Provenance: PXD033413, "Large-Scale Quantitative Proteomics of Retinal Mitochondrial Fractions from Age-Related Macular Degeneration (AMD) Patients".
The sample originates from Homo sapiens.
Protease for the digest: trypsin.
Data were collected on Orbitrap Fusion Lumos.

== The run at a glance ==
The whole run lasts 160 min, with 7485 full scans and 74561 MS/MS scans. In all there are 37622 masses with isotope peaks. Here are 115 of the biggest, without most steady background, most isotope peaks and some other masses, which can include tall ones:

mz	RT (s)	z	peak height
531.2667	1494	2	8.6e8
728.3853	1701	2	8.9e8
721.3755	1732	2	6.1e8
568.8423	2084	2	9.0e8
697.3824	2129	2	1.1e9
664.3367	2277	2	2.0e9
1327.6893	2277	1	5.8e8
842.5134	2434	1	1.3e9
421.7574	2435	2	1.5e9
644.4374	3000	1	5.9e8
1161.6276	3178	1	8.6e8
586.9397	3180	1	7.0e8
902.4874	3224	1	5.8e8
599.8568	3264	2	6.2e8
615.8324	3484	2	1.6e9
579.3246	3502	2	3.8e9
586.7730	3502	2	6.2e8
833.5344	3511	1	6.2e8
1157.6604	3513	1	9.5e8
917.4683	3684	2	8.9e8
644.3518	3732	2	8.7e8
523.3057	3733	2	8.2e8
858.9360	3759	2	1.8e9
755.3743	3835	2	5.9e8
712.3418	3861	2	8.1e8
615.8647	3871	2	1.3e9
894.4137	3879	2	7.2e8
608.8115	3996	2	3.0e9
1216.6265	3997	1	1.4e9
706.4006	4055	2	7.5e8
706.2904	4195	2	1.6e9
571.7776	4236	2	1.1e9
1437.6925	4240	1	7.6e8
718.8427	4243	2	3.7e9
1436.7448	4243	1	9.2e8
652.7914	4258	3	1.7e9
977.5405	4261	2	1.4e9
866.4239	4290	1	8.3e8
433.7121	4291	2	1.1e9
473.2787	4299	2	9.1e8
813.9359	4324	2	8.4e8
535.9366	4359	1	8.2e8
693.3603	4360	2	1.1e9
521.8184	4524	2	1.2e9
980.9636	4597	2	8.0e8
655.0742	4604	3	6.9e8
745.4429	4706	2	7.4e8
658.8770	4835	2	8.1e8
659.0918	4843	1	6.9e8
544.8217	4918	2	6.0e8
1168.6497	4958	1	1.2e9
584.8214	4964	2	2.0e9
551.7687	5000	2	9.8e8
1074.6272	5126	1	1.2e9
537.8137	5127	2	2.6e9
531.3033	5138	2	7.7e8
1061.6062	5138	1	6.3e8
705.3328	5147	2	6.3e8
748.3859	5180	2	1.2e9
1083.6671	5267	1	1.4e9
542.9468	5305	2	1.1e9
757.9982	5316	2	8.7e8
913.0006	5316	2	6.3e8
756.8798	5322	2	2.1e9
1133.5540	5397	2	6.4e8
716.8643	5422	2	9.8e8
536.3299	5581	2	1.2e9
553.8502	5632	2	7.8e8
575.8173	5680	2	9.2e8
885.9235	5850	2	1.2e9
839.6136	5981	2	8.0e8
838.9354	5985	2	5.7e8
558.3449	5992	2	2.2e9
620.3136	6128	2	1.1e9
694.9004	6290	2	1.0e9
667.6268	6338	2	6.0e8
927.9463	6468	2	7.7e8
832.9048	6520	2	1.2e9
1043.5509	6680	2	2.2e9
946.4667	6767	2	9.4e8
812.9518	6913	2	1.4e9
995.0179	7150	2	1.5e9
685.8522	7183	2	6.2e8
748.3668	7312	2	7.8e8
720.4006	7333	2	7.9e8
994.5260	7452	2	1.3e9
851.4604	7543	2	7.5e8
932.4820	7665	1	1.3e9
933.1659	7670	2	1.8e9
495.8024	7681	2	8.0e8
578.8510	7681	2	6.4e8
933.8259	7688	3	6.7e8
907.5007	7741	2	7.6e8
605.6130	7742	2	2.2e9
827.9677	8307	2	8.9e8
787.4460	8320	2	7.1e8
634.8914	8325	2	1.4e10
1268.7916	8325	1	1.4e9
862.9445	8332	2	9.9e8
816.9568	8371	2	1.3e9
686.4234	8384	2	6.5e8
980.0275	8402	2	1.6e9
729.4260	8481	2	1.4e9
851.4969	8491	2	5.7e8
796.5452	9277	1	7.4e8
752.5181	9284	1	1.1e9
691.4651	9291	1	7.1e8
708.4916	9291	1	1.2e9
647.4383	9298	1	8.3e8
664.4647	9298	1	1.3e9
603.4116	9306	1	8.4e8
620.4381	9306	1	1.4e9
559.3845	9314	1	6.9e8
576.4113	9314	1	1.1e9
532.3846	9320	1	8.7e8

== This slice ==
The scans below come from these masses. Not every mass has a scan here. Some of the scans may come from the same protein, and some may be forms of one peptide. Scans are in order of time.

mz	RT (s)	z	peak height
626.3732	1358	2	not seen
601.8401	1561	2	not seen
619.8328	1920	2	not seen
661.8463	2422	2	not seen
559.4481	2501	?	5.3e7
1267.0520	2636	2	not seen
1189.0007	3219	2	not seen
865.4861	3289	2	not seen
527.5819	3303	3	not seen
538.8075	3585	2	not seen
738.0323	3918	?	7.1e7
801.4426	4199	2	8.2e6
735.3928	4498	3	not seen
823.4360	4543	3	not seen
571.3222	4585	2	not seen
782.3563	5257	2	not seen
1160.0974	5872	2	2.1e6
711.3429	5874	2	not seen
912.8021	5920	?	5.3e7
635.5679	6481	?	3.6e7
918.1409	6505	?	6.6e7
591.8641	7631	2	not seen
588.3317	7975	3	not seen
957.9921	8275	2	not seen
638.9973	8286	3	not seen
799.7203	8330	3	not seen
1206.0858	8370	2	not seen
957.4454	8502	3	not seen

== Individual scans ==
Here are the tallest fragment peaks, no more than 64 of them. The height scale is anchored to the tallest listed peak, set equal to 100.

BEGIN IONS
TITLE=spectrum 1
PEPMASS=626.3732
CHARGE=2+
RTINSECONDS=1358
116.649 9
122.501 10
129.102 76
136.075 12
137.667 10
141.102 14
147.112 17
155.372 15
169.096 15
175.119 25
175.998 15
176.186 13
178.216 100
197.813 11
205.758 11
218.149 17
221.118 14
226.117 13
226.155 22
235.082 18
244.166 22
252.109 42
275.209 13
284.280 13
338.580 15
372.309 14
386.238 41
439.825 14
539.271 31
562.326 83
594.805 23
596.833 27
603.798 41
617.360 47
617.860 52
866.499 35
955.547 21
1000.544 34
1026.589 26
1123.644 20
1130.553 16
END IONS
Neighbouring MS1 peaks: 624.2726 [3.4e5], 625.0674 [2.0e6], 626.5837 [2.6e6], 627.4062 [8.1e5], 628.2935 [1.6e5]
Peptide candidates:
* KPAGPSISKPAAK, firm
Protein: Myosin light chain 6B (MYL6B, P14649)
Peak labels:
147.112: y1+
218.149: y2+
386.238: y4+
955.547: y10+
1026.589: y11+
1123.644: y12+
562.326: y12++
226.155: b2+
866.499: b9+
129.102: y1-H2O+
617.360: p-H2O++
617.860: p-NH3++
226.117: internal-PAG

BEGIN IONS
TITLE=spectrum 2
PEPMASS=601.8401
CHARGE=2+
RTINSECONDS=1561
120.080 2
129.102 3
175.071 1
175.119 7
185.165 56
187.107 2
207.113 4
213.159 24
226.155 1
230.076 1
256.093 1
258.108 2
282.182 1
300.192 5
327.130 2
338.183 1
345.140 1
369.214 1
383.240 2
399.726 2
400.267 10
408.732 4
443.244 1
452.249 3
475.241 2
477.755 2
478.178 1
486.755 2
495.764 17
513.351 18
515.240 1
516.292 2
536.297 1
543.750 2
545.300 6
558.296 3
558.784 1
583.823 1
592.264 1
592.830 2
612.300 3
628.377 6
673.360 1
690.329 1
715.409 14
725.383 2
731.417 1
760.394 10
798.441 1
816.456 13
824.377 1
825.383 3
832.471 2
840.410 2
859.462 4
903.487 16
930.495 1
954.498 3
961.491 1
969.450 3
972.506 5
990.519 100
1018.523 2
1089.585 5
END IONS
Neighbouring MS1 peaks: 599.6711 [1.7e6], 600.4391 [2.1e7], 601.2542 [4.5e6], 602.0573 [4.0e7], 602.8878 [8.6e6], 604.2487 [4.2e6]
Peptide candidates:
* LVSSTSDLPKR, firm
Protein: Hydroxymethylglutaryl-CoA synthase, mitochondrial (HMGCS2, P54868)
Peak labels:
175.119: y1+
400.267: y3+
513.351: y4+
628.377: y5+
715.409: y6+
816.456: y7+
408.732: y7++
903.487: y8+
452.249: y8++
990.519: y9+
495.764: y9++
1089.585: y10+
545.300: y10++
213.159: b2+
300.192: b3+
690.329: b7+
383.240: y3-NH3+
798.441: y7-H2O+
399.726: y7-H2O++
443.244: y8-H2O++
972.506: y9-H2O+
486.755: y9-H2O++
536.297: y10-H2O++
282.182: b3-H2O+
369.214: b4-H2O+
185.165: a2+
592.830: p-H2O++
175.071: internal-SS
187.107: internal-VS
226.155: internal-PK

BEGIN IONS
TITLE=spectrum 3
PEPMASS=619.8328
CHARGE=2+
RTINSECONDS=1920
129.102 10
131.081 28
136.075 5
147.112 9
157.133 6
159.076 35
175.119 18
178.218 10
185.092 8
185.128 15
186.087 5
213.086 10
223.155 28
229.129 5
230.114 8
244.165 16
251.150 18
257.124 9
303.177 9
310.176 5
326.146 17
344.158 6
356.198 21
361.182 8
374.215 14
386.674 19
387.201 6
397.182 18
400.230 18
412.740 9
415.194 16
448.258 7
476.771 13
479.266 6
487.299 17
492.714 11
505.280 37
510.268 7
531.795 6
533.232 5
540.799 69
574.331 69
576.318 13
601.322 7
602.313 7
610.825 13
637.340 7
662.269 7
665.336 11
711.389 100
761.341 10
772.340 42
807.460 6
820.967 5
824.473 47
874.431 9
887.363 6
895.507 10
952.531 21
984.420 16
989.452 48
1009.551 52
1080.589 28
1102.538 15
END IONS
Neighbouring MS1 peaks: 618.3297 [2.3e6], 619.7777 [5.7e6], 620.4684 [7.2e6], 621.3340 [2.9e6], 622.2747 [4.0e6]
Peptide candidates:
* SAAGGALHSLAGAR, firm
Protein: Peroxisome biogenesis factor 10 (PEX10, O60683)
Peak labels:
175.119: y1+
303.177: y3+
374.215: y4+
487.299: y5+
574.331: y6+
711.389: y7+
356.198: y7++
824.473: y8+
412.740: y8++
895.507: y9+
448.258: y9++
952.531: y10+
476.771: y10++
1009.551: y11+
505.280: y11++
1080.589: y12+
540.799: y12++
576.318: y13++
159.076: b2+
230.114: b3+
344.158: b5+
415.194: b6+
665.336: b8+
229.129: y2-NH3+
531.795: y12-H2O++
326.146: b5-H2O+
397.182: b6-H2O+
510.268: b7-H2O+
131.081: a2+
387.201: a6+
637.340: a8+
610.825: p-H2O++
157.133: internal-AL-CO
185.128: internal-AL
186.087: internal-AGG
223.155: internal-LH-CO
251.150: internal-LH
257.124: internal-AAGG

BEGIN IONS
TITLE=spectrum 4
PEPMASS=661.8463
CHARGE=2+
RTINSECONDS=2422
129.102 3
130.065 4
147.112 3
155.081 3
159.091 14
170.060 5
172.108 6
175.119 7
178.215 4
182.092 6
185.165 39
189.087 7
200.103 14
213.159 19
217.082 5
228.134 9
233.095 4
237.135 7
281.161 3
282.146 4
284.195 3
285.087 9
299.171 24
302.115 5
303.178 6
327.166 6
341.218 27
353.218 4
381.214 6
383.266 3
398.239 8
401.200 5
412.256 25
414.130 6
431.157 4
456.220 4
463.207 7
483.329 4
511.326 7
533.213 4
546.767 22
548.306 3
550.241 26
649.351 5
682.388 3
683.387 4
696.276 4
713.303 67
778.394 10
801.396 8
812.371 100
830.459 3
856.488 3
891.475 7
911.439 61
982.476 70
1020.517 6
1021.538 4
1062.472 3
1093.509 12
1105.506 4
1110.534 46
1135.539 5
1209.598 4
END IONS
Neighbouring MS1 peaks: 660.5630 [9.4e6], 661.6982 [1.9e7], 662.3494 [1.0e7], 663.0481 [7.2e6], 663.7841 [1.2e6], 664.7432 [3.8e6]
Peptide candidates:
* IVQAVVYSC(cam)GAR, firm
Protein: Long-chain-fatty-acid--CoA ligase 5 (ACSL5, Q9ULC5)
Peak labels:
175.119: y1+
303.178: y3+
463.207: y4+
550.241: y5+
713.303: y6+
812.371: y7+
911.439: y8+
456.220: y8++
982.476: y9+
1110.534: y10+
1209.598: y11+
213.159: b2+
341.218: b3+
412.256: b4+
511.326: b5+
1020.517: b9+
533.213: y5-NH3+
696.276: y6-NH3+
1093.509: y10-NH3+
546.767: y10-H2O++
185.165: a2+
483.329: a5+
172.108: internal-QA-CO
200.103: internal-QA
228.134: internal-VQ
299.171: internal-VQA
398.239: internal-VQAV

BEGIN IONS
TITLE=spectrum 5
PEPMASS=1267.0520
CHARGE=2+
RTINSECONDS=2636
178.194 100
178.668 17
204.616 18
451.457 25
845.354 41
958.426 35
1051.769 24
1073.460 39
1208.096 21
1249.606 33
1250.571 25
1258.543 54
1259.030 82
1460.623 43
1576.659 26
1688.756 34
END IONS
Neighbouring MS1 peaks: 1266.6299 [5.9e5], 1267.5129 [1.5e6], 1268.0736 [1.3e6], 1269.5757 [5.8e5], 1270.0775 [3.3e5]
Peptide candidates:
* RGEQC(cam)VDIDEC(cam)TIPPYC(cam)HQR, tentative
Protein: EGF-containing fibulin-like extracellular matrix protein 1 (EFEMP1, Q12805), if the peptide is right
Peak labels:
1460.623: y11+
1688.756: y13+
845.354: b7+
958.426: b8+
1073.460: b9+
1576.659: b13+
1258.543: p-NH3++

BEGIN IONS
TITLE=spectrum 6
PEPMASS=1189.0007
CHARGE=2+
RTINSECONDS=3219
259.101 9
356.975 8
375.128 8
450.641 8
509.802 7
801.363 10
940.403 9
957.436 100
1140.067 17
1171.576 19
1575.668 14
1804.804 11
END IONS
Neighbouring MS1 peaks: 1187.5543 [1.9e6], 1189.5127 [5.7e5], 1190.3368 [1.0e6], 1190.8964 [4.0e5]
Peptide candidates:
* GEQC(cam)VDIDEC(cam)TIPPYC(cam)HQR, tentative
Protein: EGF-containing fibulin-like extracellular matrix protein 1 (EFEMP1, Q12805), if the peptide is right
Peak labels:
957.436: y7+
1171.576: y9+
1575.668: y12+
940.403: y7-NH3+

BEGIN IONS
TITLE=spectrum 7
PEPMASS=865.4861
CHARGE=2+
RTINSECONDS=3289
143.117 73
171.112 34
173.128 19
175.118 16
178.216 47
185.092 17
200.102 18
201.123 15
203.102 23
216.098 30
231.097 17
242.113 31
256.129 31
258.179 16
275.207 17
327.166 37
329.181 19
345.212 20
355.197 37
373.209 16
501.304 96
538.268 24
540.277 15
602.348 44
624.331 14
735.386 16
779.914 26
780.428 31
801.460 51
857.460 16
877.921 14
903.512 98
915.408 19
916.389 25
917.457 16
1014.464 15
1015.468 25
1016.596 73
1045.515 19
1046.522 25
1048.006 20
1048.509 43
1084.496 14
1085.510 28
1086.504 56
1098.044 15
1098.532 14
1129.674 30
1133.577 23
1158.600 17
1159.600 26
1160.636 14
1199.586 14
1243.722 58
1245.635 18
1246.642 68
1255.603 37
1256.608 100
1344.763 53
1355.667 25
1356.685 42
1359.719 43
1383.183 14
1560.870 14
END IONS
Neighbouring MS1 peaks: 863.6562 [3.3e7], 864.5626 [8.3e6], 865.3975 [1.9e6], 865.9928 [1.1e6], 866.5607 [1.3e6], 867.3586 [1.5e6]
Peptide candidates:
* GISQTNLITTVTPEKK, firm
Protein: Band 4.1-like protein 3 (EPB41L3, Q9Y2J2)
Peak labels:
275.207: y2+
501.304: y4+
602.348: y5+
903.512: y8+
1016.596: y9+
1129.674: y10+
1243.722: y11+
1344.763: y12+
780.428: y14++
171.112: b2+
258.179: y2-NH3+
143.117: a2+
329.181: internal-ISQ
355.197: internal-PEK

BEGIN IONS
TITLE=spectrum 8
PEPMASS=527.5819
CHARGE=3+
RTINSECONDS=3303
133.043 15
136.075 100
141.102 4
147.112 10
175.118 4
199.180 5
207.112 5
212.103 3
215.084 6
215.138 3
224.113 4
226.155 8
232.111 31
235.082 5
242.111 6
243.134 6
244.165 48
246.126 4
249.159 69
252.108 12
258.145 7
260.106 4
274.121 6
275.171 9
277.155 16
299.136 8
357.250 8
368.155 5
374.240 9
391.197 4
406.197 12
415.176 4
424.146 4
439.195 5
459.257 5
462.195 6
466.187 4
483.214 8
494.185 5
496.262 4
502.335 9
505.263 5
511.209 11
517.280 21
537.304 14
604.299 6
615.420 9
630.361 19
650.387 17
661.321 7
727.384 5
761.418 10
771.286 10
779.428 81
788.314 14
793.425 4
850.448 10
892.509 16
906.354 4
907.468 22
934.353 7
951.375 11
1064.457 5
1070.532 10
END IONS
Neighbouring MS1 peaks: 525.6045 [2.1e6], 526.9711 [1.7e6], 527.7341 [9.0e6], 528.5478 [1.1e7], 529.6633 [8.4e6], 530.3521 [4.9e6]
Peptide candidates:
* C(cam)VNHYGGYLC(cam)LPK, firm
Protein: EGF-containing fibulin-like extracellular matrix protein 1 (EFEMP1, Q12805)
Peak labels:
147.112: y1+
244.165: y2+
357.250: y3+
517.280: y4+
630.361: y5+
793.425: y6+
850.448: y7+
907.468: y8+
1070.532: y9+
604.299: y10++
661.321: y11++
260.106: b2+
511.209: b4+
788.314: b7+
951.375: b8+
1064.457: b9+
226.155: y2-H2O+
494.185: b4-NH3+
771.286: b7-NH3+
934.353: b8-NH3+
133.043: a1+
232.111: a2+
483.214: a4+
224.113: internal-NH-CO
246.126: internal-LC(cam)-CO
249.159: internal-YL-CO
252.108: internal-NH
274.121: internal-LC(cam)
277.155: internal-YL
391.197: internal-GGYL
136.075: Imm-Y

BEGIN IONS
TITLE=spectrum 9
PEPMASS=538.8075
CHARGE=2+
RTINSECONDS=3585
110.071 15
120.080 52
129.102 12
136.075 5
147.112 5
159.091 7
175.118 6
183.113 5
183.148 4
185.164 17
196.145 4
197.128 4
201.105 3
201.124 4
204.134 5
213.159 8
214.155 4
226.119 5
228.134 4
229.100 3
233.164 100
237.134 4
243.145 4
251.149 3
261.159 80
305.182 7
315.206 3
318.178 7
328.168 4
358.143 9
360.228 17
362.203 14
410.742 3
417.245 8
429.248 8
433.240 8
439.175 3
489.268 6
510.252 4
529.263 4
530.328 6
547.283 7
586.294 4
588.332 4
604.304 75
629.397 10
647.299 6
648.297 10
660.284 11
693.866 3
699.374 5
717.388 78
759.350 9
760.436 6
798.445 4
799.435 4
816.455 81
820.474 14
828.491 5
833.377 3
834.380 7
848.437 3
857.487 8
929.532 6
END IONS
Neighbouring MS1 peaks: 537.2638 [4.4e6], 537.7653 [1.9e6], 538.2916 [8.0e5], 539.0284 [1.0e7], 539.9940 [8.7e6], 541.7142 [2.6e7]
Peptide candidates:
* FLVIGNAGTGK, firm
Protein: Ras-related protein Rab-4A (RAB4A, P20338)
Peak labels:
147.112: y1+
204.134: y2+
305.182: y3+
362.203: y4+
433.240: y5+
547.283: y6+
604.304: y7+
717.388: y8+
816.455: y9+
929.532: y10+
261.159: b2+
360.228: b3+
530.328: b5+
129.102: y1-H2O+
586.294: y7-H2O+
699.374: y8-H2O+
798.445: y9-H2O+
799.435: y9-NH3+
243.145: b2-H2O+
233.164: a2+
185.164: internal-LV-CO
213.159: internal-LV
120.080: Imm-F
Likely interfering peptide: VKDSDDVPMVLVGNK (3+), giving y3+ 318.178, y4+ 417.245, y6+ 629.397, b6+ 660.284, b7+ 759.350, y7+ 760.436, y8+ 857.487

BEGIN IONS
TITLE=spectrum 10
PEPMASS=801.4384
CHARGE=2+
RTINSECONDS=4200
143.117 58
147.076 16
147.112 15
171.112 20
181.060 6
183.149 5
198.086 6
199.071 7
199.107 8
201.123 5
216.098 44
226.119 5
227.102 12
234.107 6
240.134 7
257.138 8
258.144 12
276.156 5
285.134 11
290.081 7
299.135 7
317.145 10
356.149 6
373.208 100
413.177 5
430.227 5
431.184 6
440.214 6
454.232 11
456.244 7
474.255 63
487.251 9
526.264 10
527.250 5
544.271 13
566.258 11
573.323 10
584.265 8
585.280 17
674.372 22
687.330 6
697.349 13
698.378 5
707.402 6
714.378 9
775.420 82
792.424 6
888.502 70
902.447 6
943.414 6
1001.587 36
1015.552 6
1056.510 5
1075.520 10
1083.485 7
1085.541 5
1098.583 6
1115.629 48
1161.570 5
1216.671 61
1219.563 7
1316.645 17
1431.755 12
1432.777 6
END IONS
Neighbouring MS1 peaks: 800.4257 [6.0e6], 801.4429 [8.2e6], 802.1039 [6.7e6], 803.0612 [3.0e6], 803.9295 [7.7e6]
Relative to scan 7, the neutral mass is about 128.10 Da lighter. Shared peaks include that scan's b2+. Moved by the same mass: that scan's y2+ to 147.112 (y1+ here), y4+ to 373.208 (y3+ here), y5+ to 474.255 (y4+ here), y8+ to 775.420 (y7+ here), y9+ to 888.502 (y8+ here).
Peptide candidates:
* GISQTNLITTVTPEK, firm
Protein: Band 4.1-like protein 3 (EPB41L3, Q9Y2J2)
Peak labels:
147.112: y1+
276.156: y2+
373.208: y3+
474.255: y4+
573.323: y5+
674.372: y6+
775.420: y7+
888.502: y8+
1001.587: y9+
1115.629: y10+
1216.671: y11+
1431.755: y13+
171.112: b2+
258.144: b3+
487.251: b5+
714.378: b7+
456.244: y4-H2O+
240.134: b3-H2O+
584.265: b6-NH3+
697.349: b7-NH3+
143.117: a2+
198.086: internal-SQ-H2O
199.107: internal-TP
201.123: internal-IS
216.098: internal-SQ
227.102: internal-PE
299.135: internal-SQT-H2O
317.145: internal-SQT
430.227: internal-ISQT

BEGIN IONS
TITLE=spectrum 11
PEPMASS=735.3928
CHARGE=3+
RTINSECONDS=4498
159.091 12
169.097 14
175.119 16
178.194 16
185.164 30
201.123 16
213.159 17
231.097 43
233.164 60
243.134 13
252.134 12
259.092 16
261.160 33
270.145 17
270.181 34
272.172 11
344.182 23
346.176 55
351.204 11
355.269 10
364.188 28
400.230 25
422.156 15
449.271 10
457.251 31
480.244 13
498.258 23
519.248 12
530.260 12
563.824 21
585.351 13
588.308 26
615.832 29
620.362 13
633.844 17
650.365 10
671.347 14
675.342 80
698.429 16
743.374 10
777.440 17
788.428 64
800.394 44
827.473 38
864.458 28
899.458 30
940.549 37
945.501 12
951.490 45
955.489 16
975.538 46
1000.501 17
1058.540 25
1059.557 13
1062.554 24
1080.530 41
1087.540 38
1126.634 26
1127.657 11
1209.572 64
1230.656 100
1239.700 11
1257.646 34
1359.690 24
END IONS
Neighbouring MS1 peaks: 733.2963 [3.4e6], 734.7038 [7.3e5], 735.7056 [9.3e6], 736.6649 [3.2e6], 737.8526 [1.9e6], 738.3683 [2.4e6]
Peptide candidates:
* LSYLPATVEPASPTPAHSLPR, firm
Protein: Sphingosine kinase 2 (SPHK2, Q9NRA0)
Peak labels:
175.119: y1+
272.172: y2+
777.440: y7+
975.538: y9+
1062.554: y10+
1230.656: y12+
615.832: y12++
1359.690: y13+
864.458: y17++
201.123: b2+
364.188: b3+
671.347: y13-H2O++
346.176: b3-H2O+
827.473: b8-H2O+
252.134: internal-PAT-H2O
270.145: internal-PAT
498.258: internal-PATVE
Likely interfering peptide: FLEEYLSSTPQR (2+), giving b2+ 261.160, y3+ 400.230, b4+ 519.248, y5+ 588.308, y6+ 675.342, y7+ 788.428, y8+ 951.490, y9+ 1080.530, y10+ 1209.572

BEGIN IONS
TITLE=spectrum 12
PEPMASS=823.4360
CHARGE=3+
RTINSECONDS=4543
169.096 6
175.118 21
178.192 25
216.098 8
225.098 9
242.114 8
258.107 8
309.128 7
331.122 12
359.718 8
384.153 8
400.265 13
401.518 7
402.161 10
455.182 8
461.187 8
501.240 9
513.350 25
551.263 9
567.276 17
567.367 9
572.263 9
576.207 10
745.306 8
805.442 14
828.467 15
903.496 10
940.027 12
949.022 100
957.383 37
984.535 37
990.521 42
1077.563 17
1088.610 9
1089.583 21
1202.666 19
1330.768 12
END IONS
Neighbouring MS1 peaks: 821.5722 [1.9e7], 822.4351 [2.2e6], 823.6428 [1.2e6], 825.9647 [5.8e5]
Compared with scan 2, this peptide measures about 1265.62 Da heavier. Recurring here: that scan's y1+, y3+, y4+, y8+, y9+ and y10+.
Peptide candidates:
* VSQDAAPGSPLDKLVSSTSDLPKR, firm
Protein: Hydroxymethylglutaryl-CoA synthase, mitochondrial (HMGCS2, P54868)
Peak labels:
175.118: y1+
400.265: y3+
513.350: y4+
903.496: y8+
990.521: y9+
1089.583: y10+
1202.666: y11+
1330.768: y12+
828.467: y15++
949.022: y18++
984.535: y19++
1077.563: y21++
572.263: b6+
940.027: y18-H2O++
169.096: b2-H2O+
216.098: internal-SQ
242.114: internal-PGS
258.107: internal-DAA
331.122: internal-SQD
402.161: internal-SQDA
567.276: internal-PGSPLD

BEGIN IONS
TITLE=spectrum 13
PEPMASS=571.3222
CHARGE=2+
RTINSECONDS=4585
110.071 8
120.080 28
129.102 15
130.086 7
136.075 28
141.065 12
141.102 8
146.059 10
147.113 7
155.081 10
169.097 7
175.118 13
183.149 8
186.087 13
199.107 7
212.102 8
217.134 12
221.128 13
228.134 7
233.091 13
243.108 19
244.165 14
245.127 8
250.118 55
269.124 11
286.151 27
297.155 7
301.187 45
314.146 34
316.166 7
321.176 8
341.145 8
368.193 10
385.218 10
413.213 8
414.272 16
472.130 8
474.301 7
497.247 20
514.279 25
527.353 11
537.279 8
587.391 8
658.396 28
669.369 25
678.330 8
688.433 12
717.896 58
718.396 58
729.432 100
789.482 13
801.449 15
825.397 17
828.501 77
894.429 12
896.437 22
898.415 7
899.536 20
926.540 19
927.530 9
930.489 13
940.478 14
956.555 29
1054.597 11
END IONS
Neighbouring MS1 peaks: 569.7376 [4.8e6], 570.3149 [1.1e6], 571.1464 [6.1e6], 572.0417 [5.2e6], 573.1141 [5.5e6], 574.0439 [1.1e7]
Peptide candidates:
* GGAGAVAMLIGPK, firm
Protein: Hydroxymethylglutaryl-CoA synthase, mitochondrial (HMGCS2, P54868)
Peak labels:
147.113: y1+
244.165: y2+
301.187: y3+
414.272: y4+
527.353: y5+
658.396: y6+
729.432: y7+
828.501: y8+
899.536: y9+
956.555: y10+
186.087: b3+
243.108: b4+
314.146: b5+
413.213: b6+
129.102: y1-H2O+
130.086: y1-NH3+
286.151: a5+
385.218: a6+
228.134: internal-GAV
316.166: internal-AML

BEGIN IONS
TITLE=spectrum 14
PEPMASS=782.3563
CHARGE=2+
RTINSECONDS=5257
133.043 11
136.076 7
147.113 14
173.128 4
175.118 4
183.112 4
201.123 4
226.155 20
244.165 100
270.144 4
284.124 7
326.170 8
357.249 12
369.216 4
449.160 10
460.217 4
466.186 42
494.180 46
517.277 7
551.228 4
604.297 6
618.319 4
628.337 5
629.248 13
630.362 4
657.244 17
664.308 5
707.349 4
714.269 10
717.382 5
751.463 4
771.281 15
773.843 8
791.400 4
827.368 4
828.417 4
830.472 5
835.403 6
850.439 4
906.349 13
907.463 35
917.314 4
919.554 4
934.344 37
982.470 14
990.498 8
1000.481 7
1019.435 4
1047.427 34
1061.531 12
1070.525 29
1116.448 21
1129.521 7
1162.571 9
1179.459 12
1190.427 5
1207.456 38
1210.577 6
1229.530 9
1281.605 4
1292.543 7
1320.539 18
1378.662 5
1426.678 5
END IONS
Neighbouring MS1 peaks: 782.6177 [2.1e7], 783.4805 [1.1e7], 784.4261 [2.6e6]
Relative to scan 8, the neutral mass is about 17.03 Da lighter. Recurring here: that scan's y2+, y3+, y4+, y5+, y7+, y8+, y9+ and y10++. Moved by the same mass: that scan's b4+ to 494.180, b7+ to 771.281, b8+ to 934.344, b9+ to 1047.427.
Peptide candidates:
* C(pyrocam)VNHYGGYLC(cam)LPK, fair
Protein: EGF-containing fibulin-like extracellular matrix protein 1 (EFEMP1, Q12805), if the peptide is right
Peak labels:
147.113: y1+
244.165: y2+
357.249: y3+
517.277: y4+
630.362: y5+
850.439: y7+
907.463: y8+
1070.525: y9+
604.297: y10++
494.180: b4+
657.244: b5+
714.269: b6+
771.281: b7+
934.344: b8+
1047.427: b9+
1207.456: b10+
1320.539: b11+
226.155: y2-H2O+
917.314: b8-NH3+
1190.427: b10-NH3+
466.186: a4+
629.248: a5+
906.349: a8+
1019.435: a9+
1179.459: a10+
1292.543: a11+
773.843: p-NH3++
133.043: Imm-C(cam)
136.076: Imm-Y

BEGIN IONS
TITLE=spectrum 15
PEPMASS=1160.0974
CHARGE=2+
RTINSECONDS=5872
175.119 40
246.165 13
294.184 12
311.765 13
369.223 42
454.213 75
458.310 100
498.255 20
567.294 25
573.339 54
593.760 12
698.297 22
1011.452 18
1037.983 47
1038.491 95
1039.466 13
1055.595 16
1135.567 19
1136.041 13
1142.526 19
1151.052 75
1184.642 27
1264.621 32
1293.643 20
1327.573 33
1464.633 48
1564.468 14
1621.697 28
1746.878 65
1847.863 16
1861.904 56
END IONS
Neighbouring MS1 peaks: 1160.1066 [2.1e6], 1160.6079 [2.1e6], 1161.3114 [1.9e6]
Peptide candidates:
* VLVSLSAGGRDEGNYLDDALVR, tentative
Protein: Annexin A4 (ANXA4, P09525), if the peptide is right
Peak labels:
175.119: y1+
458.310: y4+
573.339: y5+
1135.567: y10+
1264.621: y11+
1055.595: b11+
1184.642: b12+
1746.878: b17+
1861.904: b18+

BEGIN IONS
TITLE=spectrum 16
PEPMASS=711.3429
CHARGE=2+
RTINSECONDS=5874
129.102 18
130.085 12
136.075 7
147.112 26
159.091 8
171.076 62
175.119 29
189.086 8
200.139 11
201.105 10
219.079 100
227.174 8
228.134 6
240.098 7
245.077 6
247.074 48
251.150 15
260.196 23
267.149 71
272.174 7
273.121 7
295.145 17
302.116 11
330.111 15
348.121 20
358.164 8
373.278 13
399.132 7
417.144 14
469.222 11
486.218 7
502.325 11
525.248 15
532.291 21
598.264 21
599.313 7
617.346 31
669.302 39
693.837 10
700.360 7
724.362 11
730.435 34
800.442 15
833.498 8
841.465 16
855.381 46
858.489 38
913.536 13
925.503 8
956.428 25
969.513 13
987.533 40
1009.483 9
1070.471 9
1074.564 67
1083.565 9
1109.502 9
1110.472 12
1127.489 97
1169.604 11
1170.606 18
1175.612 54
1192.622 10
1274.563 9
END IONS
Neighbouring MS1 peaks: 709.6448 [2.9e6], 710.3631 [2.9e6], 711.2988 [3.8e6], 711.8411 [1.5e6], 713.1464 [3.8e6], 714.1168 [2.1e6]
Peptide candidates:
* DMTSEQLDEILK, firm
Protein: Sodium/potassium-transporting ATPase subunit alpha-2 (ATP1A2, P50993)
Peak labels:
147.112: y1+
260.196: y2+
373.278: y3+
502.325: y4+
617.346: y5+
730.435: y6+
858.489: y7+
987.533: y8+
1074.564: y9+
1175.612: y10+
247.074: b2+
348.121: b3+
129.102: y1-H2O+
130.085: y1-NH3+
841.465: y7-NH3+
969.513: y8-H2O+
330.111: b3-H2O+
417.144: b4-H2O+
219.079: a2+
171.076: internal-TS-H2O
189.086: internal-TS
227.174: internal-IL
245.077: internal-DE
486.218: internal-EQLD

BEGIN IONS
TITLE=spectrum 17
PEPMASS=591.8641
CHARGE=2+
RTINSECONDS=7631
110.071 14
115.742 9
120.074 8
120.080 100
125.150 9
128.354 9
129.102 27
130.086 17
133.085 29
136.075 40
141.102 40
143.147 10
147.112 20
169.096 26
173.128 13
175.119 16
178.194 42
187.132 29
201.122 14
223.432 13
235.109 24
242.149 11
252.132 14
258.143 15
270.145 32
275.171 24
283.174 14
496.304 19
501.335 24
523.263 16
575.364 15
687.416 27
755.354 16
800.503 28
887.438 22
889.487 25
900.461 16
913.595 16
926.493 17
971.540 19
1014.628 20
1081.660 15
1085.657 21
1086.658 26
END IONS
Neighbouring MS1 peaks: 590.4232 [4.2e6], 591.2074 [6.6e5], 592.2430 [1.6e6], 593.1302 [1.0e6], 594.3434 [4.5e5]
Peptide candidates:
* PATLLWLIQK, firm
Protein: Small subunit processome component 20 homolog (UTP20, O75691)
Peak labels:
147.112: y1+
275.171: y2+
501.335: y4+
687.416: y5+
800.503: y6+
913.595: y7+
1014.628: y8+
1085.657: y9+
169.096: b2+
270.145: b3+
496.304: b5+
129.102: y1-H2O+
130.086: y1-NH3+
258.143: y2-NH3+
252.132: b3-H2O+
141.102: a2+
242.149: a3+
1086.658: y9+ 13C

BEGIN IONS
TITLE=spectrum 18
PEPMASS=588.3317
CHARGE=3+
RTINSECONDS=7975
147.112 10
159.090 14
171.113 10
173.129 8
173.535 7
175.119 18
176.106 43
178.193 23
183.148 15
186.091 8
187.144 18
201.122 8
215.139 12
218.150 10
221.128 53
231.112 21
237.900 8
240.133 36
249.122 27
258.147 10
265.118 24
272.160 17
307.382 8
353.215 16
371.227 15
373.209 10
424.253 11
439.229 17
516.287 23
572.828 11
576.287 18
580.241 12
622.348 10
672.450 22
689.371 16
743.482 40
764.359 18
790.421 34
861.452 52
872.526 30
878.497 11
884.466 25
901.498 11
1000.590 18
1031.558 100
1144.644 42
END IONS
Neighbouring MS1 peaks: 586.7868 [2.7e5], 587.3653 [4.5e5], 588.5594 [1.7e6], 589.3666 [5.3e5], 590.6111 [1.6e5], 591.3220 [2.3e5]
Peptide candidates:
* FTLGTVLGLATLHTYR, firm
Protein: Sphingosine kinase 2 (SPHK2, Q9NRA0)
Peak labels:
175.119: y1+
439.229: y3+
576.287: y4+
689.371: y5+
790.421: y6+
861.452: y7+
1031.558: y9+
516.287: y9++
1144.644: y10+
572.828: y10++
249.122: b2+
231.112: b2-H2O+
221.128: a2+
171.113: internal-LG
173.129: internal-TV-CO
187.144: internal-TL-CO
201.122: internal-TV
215.139: internal-TL
265.118: internal-TY
272.160: internal-TLG
371.227: internal-LGTV
373.209: internal-TLGT

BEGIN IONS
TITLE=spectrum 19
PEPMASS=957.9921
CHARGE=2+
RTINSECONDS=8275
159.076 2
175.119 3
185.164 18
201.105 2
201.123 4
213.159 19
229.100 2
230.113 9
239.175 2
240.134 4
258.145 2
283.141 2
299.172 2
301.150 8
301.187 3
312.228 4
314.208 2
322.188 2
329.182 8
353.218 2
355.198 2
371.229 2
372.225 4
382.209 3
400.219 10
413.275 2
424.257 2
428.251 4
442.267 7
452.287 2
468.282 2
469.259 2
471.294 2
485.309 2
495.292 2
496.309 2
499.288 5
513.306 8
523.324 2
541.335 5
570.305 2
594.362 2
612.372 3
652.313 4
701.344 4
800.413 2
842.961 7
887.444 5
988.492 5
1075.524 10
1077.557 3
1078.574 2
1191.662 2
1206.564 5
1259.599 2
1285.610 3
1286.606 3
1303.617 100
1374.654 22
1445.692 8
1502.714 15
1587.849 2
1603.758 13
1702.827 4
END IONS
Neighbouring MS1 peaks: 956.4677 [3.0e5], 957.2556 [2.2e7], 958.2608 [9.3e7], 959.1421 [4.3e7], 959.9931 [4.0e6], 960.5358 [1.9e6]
Peptide candidates:
* VIVTGAAPMSTSVMTFFR, firm
Protein: Long-chain-fatty-acid--CoA ligase 5 (ACSL5, Q9ULC5)
Peak labels:
175.119: y1+
322.188: y2+
469.259: y3+
570.305: y4+
701.344: y5+
800.413: y6+
887.444: y7+
988.492: y8+
1075.524: y9+
1206.564: y10+
1303.617: y11+
652.313: y11++
1374.654: y12+
1445.692: y13+
1502.714: y14+
1603.758: y15+
1702.827: y16+
213.159: b2+
312.228: b3+
413.275: b4+
541.335: b6+
612.372: b7+
1285.610: y11-H2O+
452.287: b5-H2O+
523.324: b6-H2O+
594.362: b7-H2O+
185.164: a2+
159.076: internal-TG
201.105: internal-PM-CO
201.123: internal-VT
229.100: internal-PM
230.113: internal-TGA
240.134: internal-AAP
258.145: internal-VTG
301.150: internal-TGAA
314.208: internal-IVT
329.182: internal-VTGA
371.229: internal-IVTG
1286.606: y11-H2O+ 13C

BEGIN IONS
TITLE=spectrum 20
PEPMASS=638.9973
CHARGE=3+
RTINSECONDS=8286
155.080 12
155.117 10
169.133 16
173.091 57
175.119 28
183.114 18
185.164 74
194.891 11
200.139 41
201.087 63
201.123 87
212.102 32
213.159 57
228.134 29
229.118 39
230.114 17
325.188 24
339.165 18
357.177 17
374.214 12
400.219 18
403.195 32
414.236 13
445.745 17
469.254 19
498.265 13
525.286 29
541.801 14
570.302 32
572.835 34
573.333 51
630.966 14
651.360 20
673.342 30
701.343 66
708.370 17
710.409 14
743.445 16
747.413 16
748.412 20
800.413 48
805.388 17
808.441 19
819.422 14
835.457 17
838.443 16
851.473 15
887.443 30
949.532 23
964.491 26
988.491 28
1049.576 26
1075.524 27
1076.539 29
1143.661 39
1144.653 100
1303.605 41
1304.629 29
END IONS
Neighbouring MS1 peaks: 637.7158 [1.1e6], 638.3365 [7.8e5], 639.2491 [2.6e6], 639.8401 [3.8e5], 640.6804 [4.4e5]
Same neutral mass as scan 19, at another charge and at about the same time. Recurring here: scan 19's y3+, y4+, y5+, y6+, y7+, y8+, y9+ and y11+.
Peptide candidates:
* VIVTGAAPMSTSVMTFFR, firm
Protein: Long-chain-fatty-acid--CoA ligase 5 (ACSL5, Q9ULC5)
Peak labels:
175.119: y1+
469.254: y3+
570.302: y4+
701.343: y5+
800.413: y6+
887.443: y7+
988.491: y8+
1075.524: y9+
1303.605: y11+
213.159: b2+
185.164: a2+
212.102: internal-TGA-H2O
230.114: internal-TGA

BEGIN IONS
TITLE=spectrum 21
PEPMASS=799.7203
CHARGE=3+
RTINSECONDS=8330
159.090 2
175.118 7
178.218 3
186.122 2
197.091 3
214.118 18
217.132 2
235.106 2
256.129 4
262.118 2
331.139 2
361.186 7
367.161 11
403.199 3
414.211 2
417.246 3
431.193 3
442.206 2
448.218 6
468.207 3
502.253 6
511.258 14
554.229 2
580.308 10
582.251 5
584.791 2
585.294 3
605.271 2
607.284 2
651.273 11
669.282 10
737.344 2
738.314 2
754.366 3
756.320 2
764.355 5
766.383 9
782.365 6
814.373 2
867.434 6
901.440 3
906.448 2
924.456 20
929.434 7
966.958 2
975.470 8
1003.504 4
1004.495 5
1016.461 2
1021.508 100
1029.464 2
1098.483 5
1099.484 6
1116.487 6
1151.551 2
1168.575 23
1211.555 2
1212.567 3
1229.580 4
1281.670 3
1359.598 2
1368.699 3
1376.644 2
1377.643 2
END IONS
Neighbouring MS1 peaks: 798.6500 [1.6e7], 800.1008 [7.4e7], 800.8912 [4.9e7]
Peptide candidates:
* VNFSPPGDTNSLFPGTWYLER, firm
Protein: Hydroxymethylglutaryl-CoA synthase, mitochondrial (HMGCS2, P54868)
Peak labels:
175.118: y1+
417.246: y3+
580.308: y4+
766.383: y5+
867.434: y6+
924.456: y7+
1021.508: y8+
511.258: y8++
1168.575: y9+
584.791: y9++
1281.670: y10+
1368.699: y11+
975.470: y17++
214.118: b2+
361.186: b3+
448.218: b4+
814.373: b8+
1029.464: b10+
1116.487: b11+
1229.580: b12+
1376.644: b13+
906.448: y7-H2O+
1003.504: y8-H2O+
502.253: y8-H2O++
1151.551: y9-NH3+
966.958: y17-NH3++
197.091: b2-NH3+
431.193: b4-NH3+
1098.483: b11-H2O+
1211.555: b12-H2O+
186.122: a2+
235.106: internal-FS
256.129: internal-PGT
262.118: internal-NF
367.161: internal-PPGD
403.199: internal-FPGT
442.206: internal-PGTW
468.207: internal-PPGDT
582.251: internal-PPGDTN
605.271: internal-PGTWY
159.090: Imm-W
585.294: y9++ 13C
1099.484: b11-H2O+ 13C
1377.643: b13+ 13C

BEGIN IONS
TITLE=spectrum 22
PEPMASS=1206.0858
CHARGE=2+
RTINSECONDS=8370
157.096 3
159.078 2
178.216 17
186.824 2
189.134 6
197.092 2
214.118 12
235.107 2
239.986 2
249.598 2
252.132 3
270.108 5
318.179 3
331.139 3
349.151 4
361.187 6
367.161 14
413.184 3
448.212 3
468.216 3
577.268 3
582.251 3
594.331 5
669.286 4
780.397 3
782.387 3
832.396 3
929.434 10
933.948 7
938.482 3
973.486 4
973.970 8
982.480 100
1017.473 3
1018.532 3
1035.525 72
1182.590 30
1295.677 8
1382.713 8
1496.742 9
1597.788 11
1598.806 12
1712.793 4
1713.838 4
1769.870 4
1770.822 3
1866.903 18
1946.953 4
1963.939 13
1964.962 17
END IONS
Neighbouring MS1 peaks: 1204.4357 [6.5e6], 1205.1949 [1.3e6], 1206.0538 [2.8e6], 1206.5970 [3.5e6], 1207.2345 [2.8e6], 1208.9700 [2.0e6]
Against scan 21, this peptide measures about 14.02 Da heavier. Recurring here: that scan's b2+, b3+ and b4+. Shifted by that mass: that scan's y1+ to 189.134, y4+ to 594.331, y5+ to 780.397, y7+ to 938.482, y8+ to 1035.525.
Peptide candidates:
* VNFSPPGDTNSLFPGTWYLER(me), good
Protein: Hydroxymethylglutaryl-CoA synthase, mitochondrial (HMGCS2, P54868)
Peak labels:
189.134: y1+
318.179: y2+
594.331: y4+
780.397: y5+
938.482: y7+
1035.525: y8+
1182.590: y9+
1295.677: y10+
1382.713: y11+
1496.742: y12+
1597.788: y13+
1769.870: y15+
1866.903: y16+
933.948: y16++
1963.939: y17+
982.480: y17++
214.118: b2+
361.187: b3+
448.212: b4+
1946.953: y17-NH3+
973.486: y17-H2O++
973.970: y17-NH3++
1017.473: y18-NH3++
197.092: b2-NH3+
159.078: internal-GT
235.107: internal-FS
252.132: internal-PPG
270.108: internal-PGD
331.139: internal-NFS-H2O
349.151: internal-NFS
367.161: internal-PPGD
582.251: internal-PPGDTN

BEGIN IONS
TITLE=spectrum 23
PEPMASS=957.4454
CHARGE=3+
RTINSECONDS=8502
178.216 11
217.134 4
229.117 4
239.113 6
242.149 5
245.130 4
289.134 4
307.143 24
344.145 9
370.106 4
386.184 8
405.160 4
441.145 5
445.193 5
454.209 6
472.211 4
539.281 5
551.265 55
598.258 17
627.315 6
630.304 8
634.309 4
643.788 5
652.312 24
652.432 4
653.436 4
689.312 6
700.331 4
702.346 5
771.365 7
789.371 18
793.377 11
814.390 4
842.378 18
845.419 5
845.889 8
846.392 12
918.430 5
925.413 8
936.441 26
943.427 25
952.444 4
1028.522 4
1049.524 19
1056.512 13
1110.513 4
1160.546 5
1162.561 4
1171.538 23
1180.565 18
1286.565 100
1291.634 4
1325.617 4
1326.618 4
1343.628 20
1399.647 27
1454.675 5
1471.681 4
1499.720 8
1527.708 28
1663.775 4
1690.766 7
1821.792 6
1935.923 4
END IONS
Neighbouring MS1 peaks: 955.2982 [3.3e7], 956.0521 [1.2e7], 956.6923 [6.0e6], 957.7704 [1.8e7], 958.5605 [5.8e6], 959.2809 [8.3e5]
Peptide candidates:
* (pyro)-QAGSDRPFTLDDLQYMIFHTPFC(cam)K, firm
Protein: Hydroxymethylglutaryl-CoA synthase, mitochondrial (HMGCS2, P54868)
Peak labels:
307.143: y2+
454.209: y3+
551.265: y4+
652.312: y5+
789.371: y6+
936.441: y7+
1049.524: y8+
1180.565: y9+
1343.628: y10+
1471.681: y11+
598.258: b6+
842.378: b8+
943.427: b9+
1056.512: b10+
1171.538: b11+
1286.565: b12+
643.788: b12++
1399.647: b13+
700.331: b13++
1527.708: b14+
1690.766: b15+
845.889: b15++
1160.546: b20++
289.134: y2-H2O+
771.365: y6-H2O+
386.184: y6-H2O++
918.430: y7-H2O+
1162.561: y9-H2O+
1325.617: y10-H2O+
925.413: b9-H2O+
814.390: a8+
1028.522: a10+
1499.720: a14+
217.134: internal-PF-CO
229.117: internal-LD
239.113: internal-HT
242.149: internal-LQ
245.130: internal-PF
344.145: internal-LDD
405.160: internal-PFC(cam)
445.193: internal-TLDD
689.312: internal-PFTLDD
846.392: b15++ 13C
1326.618: y10-H2O+ 13C

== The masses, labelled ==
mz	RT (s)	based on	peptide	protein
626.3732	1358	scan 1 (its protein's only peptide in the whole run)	KPAGPSISKPAAK	MYL6B (rests on one peptide)
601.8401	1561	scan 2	LVSSTSDLPKR	HMGCS2
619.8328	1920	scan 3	SAAGGALHSLAGAR	PEX10
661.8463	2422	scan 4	IVQAVVYSC(cam)GAR	ACSL5
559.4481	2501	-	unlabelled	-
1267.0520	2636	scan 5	RGEQC(cam)VDIDEC(cam)TIPPYC(cam)HQR (uncertain)	EFEMP1, if the peptide is right
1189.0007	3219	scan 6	GEQC(cam)VDIDEC(cam)TIPPYC(cam)HQR (uncertain)	EFEMP1, if the peptide is right
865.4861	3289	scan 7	GISQTNLITTVTPEKK	EPB41L3
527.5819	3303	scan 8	C(cam)VNHYGGYLC(cam)LPK	EFEMP1
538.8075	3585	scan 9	FLVIGNAGTGK	RAB4A
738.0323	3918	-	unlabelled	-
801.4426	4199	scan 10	GISQTNLITTVTPEK	EPB41L3
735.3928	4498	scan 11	LSYLPATVEPASPTPAHSLPR	SPHK2
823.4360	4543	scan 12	VSQDAAPGSPLDKLVSSTSDLPKR	HMGCS2
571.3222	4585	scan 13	GGAGAVAMLIGPK	HMGCS2
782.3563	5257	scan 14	C(pyrocam)VNHYGGYLC(cam)LPK (uncertain)	EFEMP1, if the peptide is right
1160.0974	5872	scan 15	VLVSLSAGGRDEGNYLDDALVR (uncertain)	ANXA4, if the peptide is right
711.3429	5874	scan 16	DMTSEQLDEILK	ATP1A2
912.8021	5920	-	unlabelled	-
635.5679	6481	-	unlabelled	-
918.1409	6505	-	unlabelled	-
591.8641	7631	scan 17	PATLLWLIQK	UTP20
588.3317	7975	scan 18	FTLGTVLGLATLHTYR	SPHK2
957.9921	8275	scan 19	VIVTGAAPMSTSVMTFFR	ACSL5
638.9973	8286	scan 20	VIVTGAAPMSTSVMTFFR	ACSL5
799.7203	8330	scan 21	VNFSPPGDTNSLFPGTWYLER	HMGCS2
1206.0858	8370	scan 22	VNFSPPGDTNSLFPGTWYLER(me)	HMGCS2
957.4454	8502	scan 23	(pyro)-QAGSDRPFTLDDLQYMIFHTPFC(cam)K	HMGCS2

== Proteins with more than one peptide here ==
- Scans 2, 12, 13, 21, 22 and 23: 5 peptides of Hydroxymethylglutaryl-CoA synthase, mitochondrial (HMGCS2, P54868). These scans cover residues 209-221, 283-306, 425-448 and 474-494 of its 508 residues.
- Scans 4, 19 and 20: 2 peptides of Long-chain-fatty-acid--CoA ligase 5 (ACSL5, Q9ULC5). These scans cover residues 314-325 and 415-432 of its 683 residues.
- Scans 7 and 10: 2 peptides of Band 4.1-like protein 3 (EPB41L3, Q9Y2J2). These scans cover residues 458-473 of its 1087 residues.
- Scans 11 and 18: 2 peptides of Sphingosine kinase 2 (SPHK2, Q9NRA0). These scans cover residues 358-373 and 376-396 of its 654 residues.